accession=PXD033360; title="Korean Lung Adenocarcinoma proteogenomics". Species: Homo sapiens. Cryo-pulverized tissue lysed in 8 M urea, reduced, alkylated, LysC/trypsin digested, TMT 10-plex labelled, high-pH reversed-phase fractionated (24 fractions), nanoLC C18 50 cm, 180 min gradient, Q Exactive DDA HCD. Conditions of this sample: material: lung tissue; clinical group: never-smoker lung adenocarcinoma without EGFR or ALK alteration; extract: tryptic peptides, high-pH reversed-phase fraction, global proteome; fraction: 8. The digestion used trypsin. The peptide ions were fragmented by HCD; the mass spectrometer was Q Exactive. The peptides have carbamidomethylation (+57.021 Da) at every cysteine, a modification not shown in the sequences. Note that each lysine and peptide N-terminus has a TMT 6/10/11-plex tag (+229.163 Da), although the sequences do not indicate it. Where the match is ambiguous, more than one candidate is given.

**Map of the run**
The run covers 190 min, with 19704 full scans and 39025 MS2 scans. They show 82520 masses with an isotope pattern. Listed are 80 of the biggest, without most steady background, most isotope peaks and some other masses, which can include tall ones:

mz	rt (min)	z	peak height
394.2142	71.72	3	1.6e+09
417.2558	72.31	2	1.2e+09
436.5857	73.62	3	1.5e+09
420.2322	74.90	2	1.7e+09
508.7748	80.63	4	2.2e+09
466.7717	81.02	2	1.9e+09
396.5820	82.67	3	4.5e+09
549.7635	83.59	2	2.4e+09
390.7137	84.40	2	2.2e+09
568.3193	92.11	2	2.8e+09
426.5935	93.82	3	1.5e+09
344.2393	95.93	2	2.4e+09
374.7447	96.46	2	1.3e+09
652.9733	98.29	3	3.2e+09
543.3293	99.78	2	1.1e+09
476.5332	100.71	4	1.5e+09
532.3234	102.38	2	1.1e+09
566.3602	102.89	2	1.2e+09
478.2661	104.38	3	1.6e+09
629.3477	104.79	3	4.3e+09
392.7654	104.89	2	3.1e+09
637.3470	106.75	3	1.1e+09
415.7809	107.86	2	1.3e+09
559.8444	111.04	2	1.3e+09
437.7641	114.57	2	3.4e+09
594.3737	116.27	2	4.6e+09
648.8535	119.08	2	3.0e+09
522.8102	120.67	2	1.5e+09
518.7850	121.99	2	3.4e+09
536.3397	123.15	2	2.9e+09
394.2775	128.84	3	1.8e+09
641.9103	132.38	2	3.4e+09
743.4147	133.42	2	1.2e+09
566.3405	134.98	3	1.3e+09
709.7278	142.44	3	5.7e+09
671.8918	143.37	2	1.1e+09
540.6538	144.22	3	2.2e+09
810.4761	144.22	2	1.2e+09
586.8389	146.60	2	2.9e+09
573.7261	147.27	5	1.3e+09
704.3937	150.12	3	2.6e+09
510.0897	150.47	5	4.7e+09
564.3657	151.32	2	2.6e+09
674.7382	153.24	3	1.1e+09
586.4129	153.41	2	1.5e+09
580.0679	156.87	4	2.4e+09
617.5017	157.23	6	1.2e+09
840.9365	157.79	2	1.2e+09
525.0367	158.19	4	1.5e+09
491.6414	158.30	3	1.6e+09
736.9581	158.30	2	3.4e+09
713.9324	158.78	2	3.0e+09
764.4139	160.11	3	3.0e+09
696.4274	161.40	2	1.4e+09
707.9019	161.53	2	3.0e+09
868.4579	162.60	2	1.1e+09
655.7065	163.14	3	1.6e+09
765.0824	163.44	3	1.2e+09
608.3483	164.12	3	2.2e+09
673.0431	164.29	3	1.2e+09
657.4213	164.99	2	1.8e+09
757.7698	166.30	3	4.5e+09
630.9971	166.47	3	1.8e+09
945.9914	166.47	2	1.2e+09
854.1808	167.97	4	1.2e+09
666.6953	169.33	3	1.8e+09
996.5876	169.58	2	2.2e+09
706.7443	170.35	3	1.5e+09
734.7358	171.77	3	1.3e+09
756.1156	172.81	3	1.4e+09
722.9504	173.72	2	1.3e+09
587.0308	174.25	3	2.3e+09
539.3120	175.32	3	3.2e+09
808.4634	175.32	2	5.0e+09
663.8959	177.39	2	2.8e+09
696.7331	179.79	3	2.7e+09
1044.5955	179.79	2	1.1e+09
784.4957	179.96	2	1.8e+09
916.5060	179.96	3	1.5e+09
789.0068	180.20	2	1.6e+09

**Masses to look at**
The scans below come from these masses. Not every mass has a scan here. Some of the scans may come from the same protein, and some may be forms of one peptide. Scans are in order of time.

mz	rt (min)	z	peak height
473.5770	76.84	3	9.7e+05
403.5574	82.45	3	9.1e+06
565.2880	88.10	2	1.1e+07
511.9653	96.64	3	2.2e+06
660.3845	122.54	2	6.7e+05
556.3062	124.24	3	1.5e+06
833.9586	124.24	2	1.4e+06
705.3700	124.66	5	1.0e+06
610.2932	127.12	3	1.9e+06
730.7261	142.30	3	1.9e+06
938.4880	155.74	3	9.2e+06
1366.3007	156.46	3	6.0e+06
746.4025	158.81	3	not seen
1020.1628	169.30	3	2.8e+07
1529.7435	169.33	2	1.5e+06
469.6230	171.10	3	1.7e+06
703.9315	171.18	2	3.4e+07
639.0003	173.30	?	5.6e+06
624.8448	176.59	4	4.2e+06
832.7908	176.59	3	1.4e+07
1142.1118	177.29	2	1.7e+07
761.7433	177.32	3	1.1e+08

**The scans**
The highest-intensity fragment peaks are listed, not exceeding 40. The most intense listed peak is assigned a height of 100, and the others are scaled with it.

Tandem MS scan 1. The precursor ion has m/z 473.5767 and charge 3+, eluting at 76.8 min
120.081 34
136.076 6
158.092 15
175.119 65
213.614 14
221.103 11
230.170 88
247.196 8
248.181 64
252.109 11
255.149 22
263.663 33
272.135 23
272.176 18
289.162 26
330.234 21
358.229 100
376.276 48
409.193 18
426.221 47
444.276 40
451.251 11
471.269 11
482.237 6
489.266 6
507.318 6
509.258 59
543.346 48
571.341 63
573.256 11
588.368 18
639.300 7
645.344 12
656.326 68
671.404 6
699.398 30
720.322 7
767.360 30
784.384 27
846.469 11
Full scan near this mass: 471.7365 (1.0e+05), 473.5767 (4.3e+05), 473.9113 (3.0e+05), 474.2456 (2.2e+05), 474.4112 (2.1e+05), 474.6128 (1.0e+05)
Proposed peptide: QNVQFM[Oxidation]HNR
Assignment confidence: 99%
Source protein: Ubiquitin carboxyl-terminal hydrolase 9X (USP9X, Q93008)
Peak assignments:
b1	358.229
tag ion	230.170
y5-CH4SO	656.326
y1	175.119
b3	571.341
y4-CH4SO	509.258
a3	543.346
y3	426.221
a2	444.276
imm F	120.081
b4	699.398
y6-CH4SO	784.384
y2	289.162
y2-NH3	272.135
a1	330.234
y3-NH3	409.193
y1-NH3	158.092
y3 2+	213.614
b5	846.469
HN internal	252.109
y4	573.256
y5	720.322
a4	671.404

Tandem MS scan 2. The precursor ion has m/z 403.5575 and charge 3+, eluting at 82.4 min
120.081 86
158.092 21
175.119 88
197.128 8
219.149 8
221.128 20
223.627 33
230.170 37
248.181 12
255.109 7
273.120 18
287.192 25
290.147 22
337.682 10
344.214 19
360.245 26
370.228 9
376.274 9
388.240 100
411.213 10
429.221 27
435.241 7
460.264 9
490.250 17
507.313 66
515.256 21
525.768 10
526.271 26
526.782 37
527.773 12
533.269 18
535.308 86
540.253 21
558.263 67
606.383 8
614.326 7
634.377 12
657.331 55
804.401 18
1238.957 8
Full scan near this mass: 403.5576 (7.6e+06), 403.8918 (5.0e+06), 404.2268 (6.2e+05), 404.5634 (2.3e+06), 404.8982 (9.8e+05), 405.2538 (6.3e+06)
Proposed peptide: GTFVERDR
Assignment confidence: 99%
Source protein: U1 small nuclear ribonucleoprotein A (SNRPA, P09012)
Peak assignments:
b2	388.240
y1	175.119
b3	535.308
imm F	120.081
y4-NH3	558.263
a3	507.313
y5-NH3	657.331
tag ion	230.170
y3 2+	223.627
y3-NH3	429.221
a2	360.245
b1	287.192
y2	290.147
y1-NH3	158.092
y6-NH3	804.401
y2-NH3	273.120
b4	634.377
y6 2+	411.213
y5 2+	337.682
b6 2+	460.264
b2-H2O	370.228
a4	606.383

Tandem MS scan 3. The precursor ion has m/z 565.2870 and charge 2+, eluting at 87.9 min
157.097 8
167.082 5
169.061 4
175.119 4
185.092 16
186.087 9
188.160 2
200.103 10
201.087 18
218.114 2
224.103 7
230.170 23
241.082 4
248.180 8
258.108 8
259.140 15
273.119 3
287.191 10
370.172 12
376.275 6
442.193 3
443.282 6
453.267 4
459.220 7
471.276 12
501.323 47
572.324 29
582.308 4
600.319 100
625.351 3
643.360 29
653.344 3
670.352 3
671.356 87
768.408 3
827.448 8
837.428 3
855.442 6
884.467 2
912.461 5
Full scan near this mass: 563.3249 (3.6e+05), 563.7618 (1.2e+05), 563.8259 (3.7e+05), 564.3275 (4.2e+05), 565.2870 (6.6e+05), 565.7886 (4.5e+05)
Proposed peptide: GPSEAPSGQA
Assignment confidence: 99%
Source protein: Dipeptidyl peptidase 3 (DPP3, Q9NY33)
Peak assignments:
b4	600.319
b5	671.356
a5	643.360
a4	572.324
tag ion	230.170
y2-NH3	201.087
PS internal	185.092
PSGQ internal	370.172
b3	471.276
b1	287.191
y2-H2O	200.103
GQ internal	186.087
PS-CO internal	157.097
y3-NH3	258.108
a7	827.448
y5	459.220
b7	855.442
a3	443.282
b8	912.461
PS-H2O internal	167.082
b3-H2O	453.267
b4-H2O	582.308
b5-H2O	653.344
SGQ internal	273.119
b6	768.408
y5-NH3	442.193
b7-H2O	837.428
y2	218.114
a8	884.467

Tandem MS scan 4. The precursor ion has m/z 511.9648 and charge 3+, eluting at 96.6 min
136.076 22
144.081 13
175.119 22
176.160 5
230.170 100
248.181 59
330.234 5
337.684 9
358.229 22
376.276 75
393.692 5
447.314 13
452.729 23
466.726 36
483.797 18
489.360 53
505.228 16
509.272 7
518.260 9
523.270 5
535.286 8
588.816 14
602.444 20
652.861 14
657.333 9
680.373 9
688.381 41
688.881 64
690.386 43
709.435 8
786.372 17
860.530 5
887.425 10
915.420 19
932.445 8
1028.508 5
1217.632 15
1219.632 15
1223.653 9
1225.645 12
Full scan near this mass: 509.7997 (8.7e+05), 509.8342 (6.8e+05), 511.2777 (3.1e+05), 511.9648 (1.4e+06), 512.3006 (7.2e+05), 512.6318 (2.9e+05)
Proposed peptide: QCREEILK
Assignment confidence: 99%
Source protein: Protein argonaute-3 (AGO3, Q9H9G7)
Peak assignments:
tag ion	230.170
y1	376.276
y2	489.360
b5 2+	466.726
b1	358.229
y3	602.444
b5-NH3	915.420
b4-NH3	786.372
b3 2+	337.684
b2	518.260
b3-NH3	657.333
b5	932.445
b4-NH3 2+	393.692
b6-NH3	1028.508
b6 2+	523.270
a1	330.234
y5	860.530

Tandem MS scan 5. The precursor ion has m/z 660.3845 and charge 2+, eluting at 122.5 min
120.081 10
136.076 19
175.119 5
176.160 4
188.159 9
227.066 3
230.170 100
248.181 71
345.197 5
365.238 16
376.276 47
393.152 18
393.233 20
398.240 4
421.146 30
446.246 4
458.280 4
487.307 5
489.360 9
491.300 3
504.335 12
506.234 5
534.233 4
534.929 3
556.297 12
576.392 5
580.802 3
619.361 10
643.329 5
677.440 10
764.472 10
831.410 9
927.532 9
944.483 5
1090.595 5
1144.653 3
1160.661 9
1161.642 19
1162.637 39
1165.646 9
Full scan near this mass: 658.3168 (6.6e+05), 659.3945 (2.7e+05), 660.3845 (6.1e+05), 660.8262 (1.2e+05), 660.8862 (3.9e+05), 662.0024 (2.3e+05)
Proposed peptide: YYSTSLK
Assignment confidence: 99%
Source protein: Immunoglobulin heavy variable 2-70 (IGHV2-70, P01814)
Peak assignments:
tag ion	230.170
y1	376.276
b1	393.233
imm Y	136.076
a1	365.238
b2	556.297
y4	677.440
y5	764.472
y2	489.360
b5	831.410
y6	927.532
y3	576.392
b3	643.329

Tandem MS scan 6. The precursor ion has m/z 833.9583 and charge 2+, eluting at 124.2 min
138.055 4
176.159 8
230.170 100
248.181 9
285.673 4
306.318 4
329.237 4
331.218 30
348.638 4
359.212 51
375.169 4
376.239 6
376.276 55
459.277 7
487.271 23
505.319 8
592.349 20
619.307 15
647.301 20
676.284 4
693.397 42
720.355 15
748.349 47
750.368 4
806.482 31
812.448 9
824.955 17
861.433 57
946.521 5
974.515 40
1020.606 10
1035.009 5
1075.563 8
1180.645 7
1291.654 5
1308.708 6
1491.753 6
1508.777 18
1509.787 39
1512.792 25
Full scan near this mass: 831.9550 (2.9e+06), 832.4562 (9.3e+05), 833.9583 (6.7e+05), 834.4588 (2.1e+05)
Proposed peptide: EQCTLLTSEK
Assignment confidence: 99%
Source protein: Golgin subfamily A member 4 (GOLGA4, Q13439)
Peak assignments:
tag ion	230.170
b5	861.433
y1	376.276
b1	359.212
b4	748.349
y4	693.397
b6	974.515
y5	806.482
a1	331.218
b2	487.271
b3	647.301
y3	592.349
precursor-H2O 2+	824.955
a3	619.307
a4	720.355
y7	1020.606
y2	505.319
b7	1075.563
y8	1180.645
a2	459.277
y9	1308.708
a6	946.521
CTL internal	375.169

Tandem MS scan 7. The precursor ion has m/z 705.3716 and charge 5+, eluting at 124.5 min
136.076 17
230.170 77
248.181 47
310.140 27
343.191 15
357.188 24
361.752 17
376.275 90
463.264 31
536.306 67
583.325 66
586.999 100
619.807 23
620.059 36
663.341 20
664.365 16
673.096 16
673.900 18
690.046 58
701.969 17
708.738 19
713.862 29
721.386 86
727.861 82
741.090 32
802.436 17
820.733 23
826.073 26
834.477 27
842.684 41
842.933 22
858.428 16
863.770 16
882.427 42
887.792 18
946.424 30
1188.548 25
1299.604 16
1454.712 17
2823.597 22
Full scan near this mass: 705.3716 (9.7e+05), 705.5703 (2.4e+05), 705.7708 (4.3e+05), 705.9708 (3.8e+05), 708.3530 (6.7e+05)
Proposed peptide: KYWNDCEPPDSRRPSEIVIGQCK with an M+1 precursor
Assignment confidence: 99%
Source protein: Histidine-rich glycoprotein (HRG, P04196)
Peak assignments:
y13 3+	586.999
y1	376.275
y4	721.386
b7 2+	727.861
tag ion	230.170
y2	536.306
b5 2+	583.325
y16 3+	690.046
b10 2+	882.427
PPD internal	310.140
y5	834.477
b16 3+	826.073
b6 2+	663.341
imm Y	136.076
b7	1454.712
b17 3+	863.770
y3	664.365

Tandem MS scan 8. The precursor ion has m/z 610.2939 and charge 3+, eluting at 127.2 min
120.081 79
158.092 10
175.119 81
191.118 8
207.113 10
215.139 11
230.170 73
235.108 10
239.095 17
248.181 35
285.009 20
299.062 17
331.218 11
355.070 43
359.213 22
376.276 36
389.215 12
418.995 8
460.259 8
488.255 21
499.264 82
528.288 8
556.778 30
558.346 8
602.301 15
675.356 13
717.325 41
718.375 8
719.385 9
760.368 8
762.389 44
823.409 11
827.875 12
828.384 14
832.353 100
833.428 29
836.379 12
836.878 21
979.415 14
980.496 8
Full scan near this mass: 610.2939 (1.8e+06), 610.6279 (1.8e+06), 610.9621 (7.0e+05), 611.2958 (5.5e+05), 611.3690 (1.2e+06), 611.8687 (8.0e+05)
Proposed peptide: EENDDFASFRVDR
Assignment confidence: 99%
Source protein: Histidine-rich glycoprotein (HRG, P04196)
Peak assignments:
b5	832.353
y8 2+	499.264
y1	175.119
imm F	120.081
tag ion	230.170
y6-NH3	762.389
b4	717.325
y9 2+	556.778
y7-NH3	833.428
b1	359.213
b2	488.255
b3	602.301
b6	979.415
y5-NH3	675.356
y3	389.215
b12 2+	827.875
a1	331.218
SF internal	235.108
y1-NH3	158.092
SF-CO internal	207.113
y4-NH3	528.288
y8-NH3	980.496
a2	460.259

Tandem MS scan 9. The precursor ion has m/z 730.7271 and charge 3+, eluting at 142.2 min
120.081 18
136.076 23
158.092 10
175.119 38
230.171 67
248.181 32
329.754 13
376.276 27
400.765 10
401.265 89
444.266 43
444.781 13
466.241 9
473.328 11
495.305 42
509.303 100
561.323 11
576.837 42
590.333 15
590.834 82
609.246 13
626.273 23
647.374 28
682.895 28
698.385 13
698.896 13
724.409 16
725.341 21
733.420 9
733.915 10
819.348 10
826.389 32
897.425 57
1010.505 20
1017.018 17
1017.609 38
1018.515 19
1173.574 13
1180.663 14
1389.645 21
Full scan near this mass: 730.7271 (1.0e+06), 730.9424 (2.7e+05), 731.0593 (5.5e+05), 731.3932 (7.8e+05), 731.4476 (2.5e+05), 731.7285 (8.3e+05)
Proposed peptide: KVDSEYIATVCGSFR
Assignment confidence: 99%
Source protein: DNA polymerase beta (POLB, P06746)
Peak assignments:
b5 2+	509.303
b3 2+	401.265
b6 2+	590.834
tag ion	230.171
y8	897.425
y1	175.119
y7	826.389
b7 2+	647.374
b8 2+	682.895
y5	626.273
imm Y	136.076
y6	725.341
y12	1389.645
y9	1010.505
imm F	120.081
b9-H2O 2+	724.409
b6	1180.663
b4 2+	444.781
y5-NH3	609.246
y10	1173.574
y1-NH3	158.092
y4	466.241
b9 2+	733.420

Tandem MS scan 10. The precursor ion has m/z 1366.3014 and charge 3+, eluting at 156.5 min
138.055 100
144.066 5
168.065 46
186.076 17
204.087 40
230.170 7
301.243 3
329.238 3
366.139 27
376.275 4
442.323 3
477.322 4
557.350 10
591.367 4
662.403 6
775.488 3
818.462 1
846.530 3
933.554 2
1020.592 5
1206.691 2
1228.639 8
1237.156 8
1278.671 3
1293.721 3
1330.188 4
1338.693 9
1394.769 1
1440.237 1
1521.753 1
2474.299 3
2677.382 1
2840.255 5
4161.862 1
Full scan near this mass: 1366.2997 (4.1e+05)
Proposed peptide: VIDFN[Glycan:HexNAc4Hex5]CTTSSVSSALANTK with an M+1 precursor
Assignment confidence: 90%
Source protein: Histidine-rich glycoprotein (HRG, P04196)
Peak assignments:
HexNAc fragment	138.055
HexNAc-2H2O	168.065
HexNAc	204.087
HexHexNAc	366.139
HexNAc-H2O	186.076
b3	557.350
Y1 2+	1338.693
Y0 2+	1237.156
tag ion	230.170
y4	662.403
y8	1020.592
HexNAc fragment	144.066
y3	591.367
y2	477.322
y1	376.275
a1	301.243
b2	442.323
y5	775.488
y11	1293.721
b1	329.238
y6	846.530
y10	1206.691
y7	933.554
b5	818.462
y12	1394.769
Y2 2+	1440.237

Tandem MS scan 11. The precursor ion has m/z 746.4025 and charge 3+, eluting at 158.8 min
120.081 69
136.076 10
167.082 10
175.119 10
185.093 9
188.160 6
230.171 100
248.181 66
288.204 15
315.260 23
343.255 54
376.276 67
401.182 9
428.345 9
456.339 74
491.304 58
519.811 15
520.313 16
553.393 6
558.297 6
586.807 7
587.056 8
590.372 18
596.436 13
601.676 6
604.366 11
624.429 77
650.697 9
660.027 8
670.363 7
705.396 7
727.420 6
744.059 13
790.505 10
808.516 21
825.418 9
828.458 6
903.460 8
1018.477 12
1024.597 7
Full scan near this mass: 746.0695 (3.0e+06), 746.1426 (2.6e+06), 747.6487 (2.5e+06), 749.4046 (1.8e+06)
Proposed peptide: LLPAPSFSLDDM[Oxidation]DVDK
Assignment confidence: 90%
Source protein: Rho guanine nucleotide exchange factor 16 (ARHGEF16, Q5VV41)
Peak assignments:
tag ion	230.171
b4	624.429
b2	456.339
imm F	120.081
y1	376.276
y2	491.304
b1	343.255
a1	315.260
b6	808.516
y3	590.372
a4	596.436
b6-H2O	790.505
PS-H2O internal	167.082
PS internal	185.093
a2	428.345
y6-CH4SO	903.460
y4	705.396
b8-H2O	1024.597
b3	553.393

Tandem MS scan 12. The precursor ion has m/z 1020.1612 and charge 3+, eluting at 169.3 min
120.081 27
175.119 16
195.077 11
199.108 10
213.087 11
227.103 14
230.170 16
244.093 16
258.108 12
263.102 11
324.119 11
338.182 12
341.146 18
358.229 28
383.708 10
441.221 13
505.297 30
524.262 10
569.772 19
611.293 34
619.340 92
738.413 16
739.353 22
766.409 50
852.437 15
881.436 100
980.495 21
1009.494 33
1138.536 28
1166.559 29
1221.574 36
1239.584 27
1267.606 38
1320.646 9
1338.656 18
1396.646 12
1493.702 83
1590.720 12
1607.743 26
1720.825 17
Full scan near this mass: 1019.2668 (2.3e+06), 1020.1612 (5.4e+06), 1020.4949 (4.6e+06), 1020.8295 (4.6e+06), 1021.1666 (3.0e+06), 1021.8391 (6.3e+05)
Proposed peptide: GAFNFDQETVINPETGEQIQSWYR
Assignment confidence: 99%
Source protein: Dipeptidyl peptidase 3 (DPP3, Q9NY33)
Peak assignments:
b6	881.436
b4	619.340
y12	1493.702
b5	766.409
y10	1267.606
b9-H2O	1221.574
y4	611.293
b7	1009.494
b3	505.297
y9	1166.559
b8	1138.536
b2	358.229
imm F	120.081
b9	1239.584
y13	1607.743
y5	739.353
y7	980.495
NPE internal	341.146
b10	1338.656
y14	1720.825
a5	738.413
tag ion	230.170
y1	175.119
DQ internal	244.093
y6	852.437
PE internal	227.103
y11	1396.646
y2	338.182
QE internal	258.108
y13-NH3	1590.720
FD internal	263.102
PE-CO internal	199.108
y3	524.262
b10-H2O	1320.646

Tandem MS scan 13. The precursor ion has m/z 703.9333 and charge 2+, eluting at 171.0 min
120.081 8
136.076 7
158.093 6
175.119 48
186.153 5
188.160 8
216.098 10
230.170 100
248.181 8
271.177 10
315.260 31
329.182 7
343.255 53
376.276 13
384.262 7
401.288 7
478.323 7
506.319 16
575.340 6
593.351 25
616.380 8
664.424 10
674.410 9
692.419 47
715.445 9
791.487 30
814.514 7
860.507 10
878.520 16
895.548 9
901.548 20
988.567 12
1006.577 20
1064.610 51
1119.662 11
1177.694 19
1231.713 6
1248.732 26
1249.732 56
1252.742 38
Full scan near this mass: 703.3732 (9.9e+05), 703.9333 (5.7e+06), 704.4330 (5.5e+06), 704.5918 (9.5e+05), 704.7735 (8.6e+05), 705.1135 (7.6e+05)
Proposed peptide: LYSVVSQLIR
Assignment confidence: 99%
Source protein: Ubiquitin carboxyl-terminal hydrolase 9X (USP9X, Q93008) (or a close relative)
Peak assignments:
tag ion	230.170
b1	343.255
y9	1064.610
y1	175.119
b4	692.419
a1	315.260
b5	791.487
b3	593.351
b7	1006.577
y8	901.548
b2	506.319
b6	878.520
b7-H2O	988.567
b8	1119.662
b6-H2O	860.507
y2-NH3	271.177
SQ internal	216.098
a4	664.424
y6	715.445
b4-H2O	674.410
y5	616.380
y3-NH3	384.262
a2	478.323
SQL internal	329.182
y7	814.514
imm Y	136.076
y3	401.288
b3-H2O	575.340
y1-NH3	158.093

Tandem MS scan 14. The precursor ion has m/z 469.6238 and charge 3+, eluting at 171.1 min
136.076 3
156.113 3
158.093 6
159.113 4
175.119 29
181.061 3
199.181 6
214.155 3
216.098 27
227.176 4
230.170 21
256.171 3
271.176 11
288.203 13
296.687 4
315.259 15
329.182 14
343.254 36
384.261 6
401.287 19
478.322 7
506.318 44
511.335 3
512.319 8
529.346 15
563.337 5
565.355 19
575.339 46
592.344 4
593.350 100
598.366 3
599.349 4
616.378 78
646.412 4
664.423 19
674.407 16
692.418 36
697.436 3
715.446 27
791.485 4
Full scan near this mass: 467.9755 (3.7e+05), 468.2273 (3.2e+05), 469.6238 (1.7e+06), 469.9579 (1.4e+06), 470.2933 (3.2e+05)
The same neutral mass as scan 13, in a different charge state and at about the same time. Recurring here: that scan's b2, b3, b4, b5, y1, y3, y5 and y6.
Proposed peptide: LYSVVSQLIR
Assignment confidence: 99%
Source protein: Ubiquitin carboxyl-terminal hydrolase 9X (USP9X, Q93008) (or a close relative)
Peak assignments:
b3	593.350
y5	616.378
b3-H2O	575.339
b2	506.318
b1	343.254
b4	692.418
y1	175.119
y6	715.446
SQ internal	216.098
tag ion	230.170
y3	401.287
a3	565.355
a4	664.423
b4-H2O	674.407
a1	315.259
y4	529.346
SQL internal	329.182
y2	288.203
y2-NH3	271.176
y4-NH3	512.319
a2	478.322
y3-NH3	384.261
LI-CO internal	199.181
y1-NH3	158.093
y5-NH3	599.349
b5	791.485
LI internal	227.176
y5-H2O	598.366
imm Y	136.076
y6-H2O	697.436
y4-H2O	511.335

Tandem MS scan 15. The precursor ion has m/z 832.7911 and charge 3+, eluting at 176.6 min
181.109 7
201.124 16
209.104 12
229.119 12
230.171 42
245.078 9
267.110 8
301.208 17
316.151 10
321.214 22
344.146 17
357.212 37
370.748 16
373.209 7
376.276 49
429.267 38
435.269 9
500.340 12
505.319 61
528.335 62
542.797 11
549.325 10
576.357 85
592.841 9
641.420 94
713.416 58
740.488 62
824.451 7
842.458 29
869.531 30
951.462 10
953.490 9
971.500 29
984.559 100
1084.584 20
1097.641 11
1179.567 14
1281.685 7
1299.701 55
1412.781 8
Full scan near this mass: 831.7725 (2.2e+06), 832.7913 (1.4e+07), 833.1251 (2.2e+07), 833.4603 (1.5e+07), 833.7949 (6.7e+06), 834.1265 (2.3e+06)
Proposed peptide: AQVLVEDISDILEEHAEK
Assignment confidence: 99%
Source protein: Rho guanine nucleotide exchange factor 16 (ARHGEF16, Q5VV41)
Peak assignments:
b7	984.559
b4	641.420
y3	576.357
b3	528.335
b5	740.488
y2	505.319
y4	713.416
b10	1299.701
y1	376.276
tag ion	230.171
b2	429.267
y4 2+	357.212
b6	869.531
y6	971.500
y5	842.458
y7	1084.584
VED internal	344.146
b1	301.208
IS internal	201.124
VE internal	229.119
a3	500.340
HA internal	209.104
b8	1097.641
y7 2+	542.797
DIS internal	316.151
y6-H2O	953.490
ED internal	245.078
EH internal	267.110
b11	1412.781
y5-H2O	824.451
b10-H2O	1281.685
HA-CO internal	181.109

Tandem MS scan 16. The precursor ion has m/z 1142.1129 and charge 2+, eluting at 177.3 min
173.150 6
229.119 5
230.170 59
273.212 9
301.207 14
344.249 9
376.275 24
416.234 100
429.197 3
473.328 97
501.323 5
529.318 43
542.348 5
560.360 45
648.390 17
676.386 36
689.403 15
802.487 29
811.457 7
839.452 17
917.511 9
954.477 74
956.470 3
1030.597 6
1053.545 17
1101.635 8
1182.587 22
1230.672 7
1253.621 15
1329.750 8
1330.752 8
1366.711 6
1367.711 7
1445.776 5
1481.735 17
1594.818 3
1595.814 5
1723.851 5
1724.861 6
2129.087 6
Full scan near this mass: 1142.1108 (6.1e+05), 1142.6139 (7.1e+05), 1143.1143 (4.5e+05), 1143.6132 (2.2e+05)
Proposed peptide: ADLFYDVEALDLESPK
Assignment confidence: 99%
Source protein: Histidine-rich glycoprotein (HRG, P04196)
Peak assignments:
b2	416.234
y2	473.328
b6	954.477
tag ion	230.170
y3	560.360
b3	529.318
b4	676.386
y5	802.487
y1	376.275
b8	1182.587
b7	1053.545
b11	1481.735
b5	839.452
a4	648.390
y4	689.403
b9	1253.621
b1	301.207
a1	273.212
y6	917.511
y10 M+1	1330.752
y8	1101.635
y10	1329.750
a5	811.457
y9	1230.672
b10 M+1	1367.711
y7	1030.597
b10	1366.711
b13 M+1	1724.861
a3	501.323
b12 M+1	1595.814
y3-H2O	542.348
b13	1723.851
DL internal	229.119
EALD internal	429.197
b12	1594.818

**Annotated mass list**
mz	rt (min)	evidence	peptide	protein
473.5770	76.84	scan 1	QNVQFM[Oxidation]HNR	USP9X
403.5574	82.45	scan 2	GTFVERDR	SNRPA
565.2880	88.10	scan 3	GPSEAPSGQA	DPP3
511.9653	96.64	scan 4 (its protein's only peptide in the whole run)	QCREEILK	AGO3 (rests on one peptide)
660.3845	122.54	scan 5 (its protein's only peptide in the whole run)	YYSTSLK	IGHV2-70 (rests on one peptide)
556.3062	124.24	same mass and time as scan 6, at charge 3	EQCTLLTSEK	GOLGA4
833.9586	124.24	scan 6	EQCTLLTSEK	GOLGA4
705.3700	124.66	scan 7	KYWNDCEPPDSRRPSEIVIGQCK with an M+1 precursor	HRG
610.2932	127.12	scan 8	EENDDFASFRVDR	HRG
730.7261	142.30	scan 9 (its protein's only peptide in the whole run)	KVDSEYIATVCGSFR	POLB (rests on one peptide)
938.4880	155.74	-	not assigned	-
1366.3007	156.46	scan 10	VIDFN[Glycan:HexNAc4Hex5]CTTSSVSSALANTK with an M+1 precursor	HRG
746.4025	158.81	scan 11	LLPAPSFSLDDM[Oxidation]DVDK	ARHGEF16
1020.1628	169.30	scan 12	GAFNFDQETVINPETGEQIQSWYR	DPP3
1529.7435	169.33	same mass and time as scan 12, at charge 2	GAFNFDQETVINPETGEQIQSWYR	DPP3
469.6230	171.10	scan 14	LYSVVSQLIR	USP9X (or a close relative)
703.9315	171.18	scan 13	LYSVVSQLIR	USP9X (or a close relative)
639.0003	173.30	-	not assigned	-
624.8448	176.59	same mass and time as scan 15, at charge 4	AQVLVEDISDILEEHAEK	ARHGEF16
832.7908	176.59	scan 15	AQVLVEDISDILEEHAEK	ARHGEF16
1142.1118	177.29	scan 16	ADLFYDVEALDLESPK	HRG
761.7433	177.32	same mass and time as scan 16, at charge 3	ADLFYDVEALDLESPK	HRG

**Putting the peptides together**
- Scans 1, 13 and 14: 2 peptides of Ubiquitin carboxyl-terminal hydrolase 9X (USP9X, Q93008). These scans cover residues 1994-2002 and 2228-2237 of its 2554 residues. 1 of the peptides could also come from a close relative.
- Scans 3 and 12: 2 peptides of Dipeptidyl peptidase 3 (DPP3, Q9NY33). These scans cover residues 467-490 and 728-737 of its 737 residues.
- Scans 7, 8, 10 and 16: 4 peptides of Histidine-rich glycoprotein (HRG, P04196). These scans cover residues 84-106, 121-139, 167-179 and 220-235 of its 525 residues.
- Scans 11 and 15: 2 peptides of Rho guanine nucleotide exchange factor 16 (ARHGEF16, Q5VV41). These scans cover residues 124-139 and 352-369 of its 709 residues.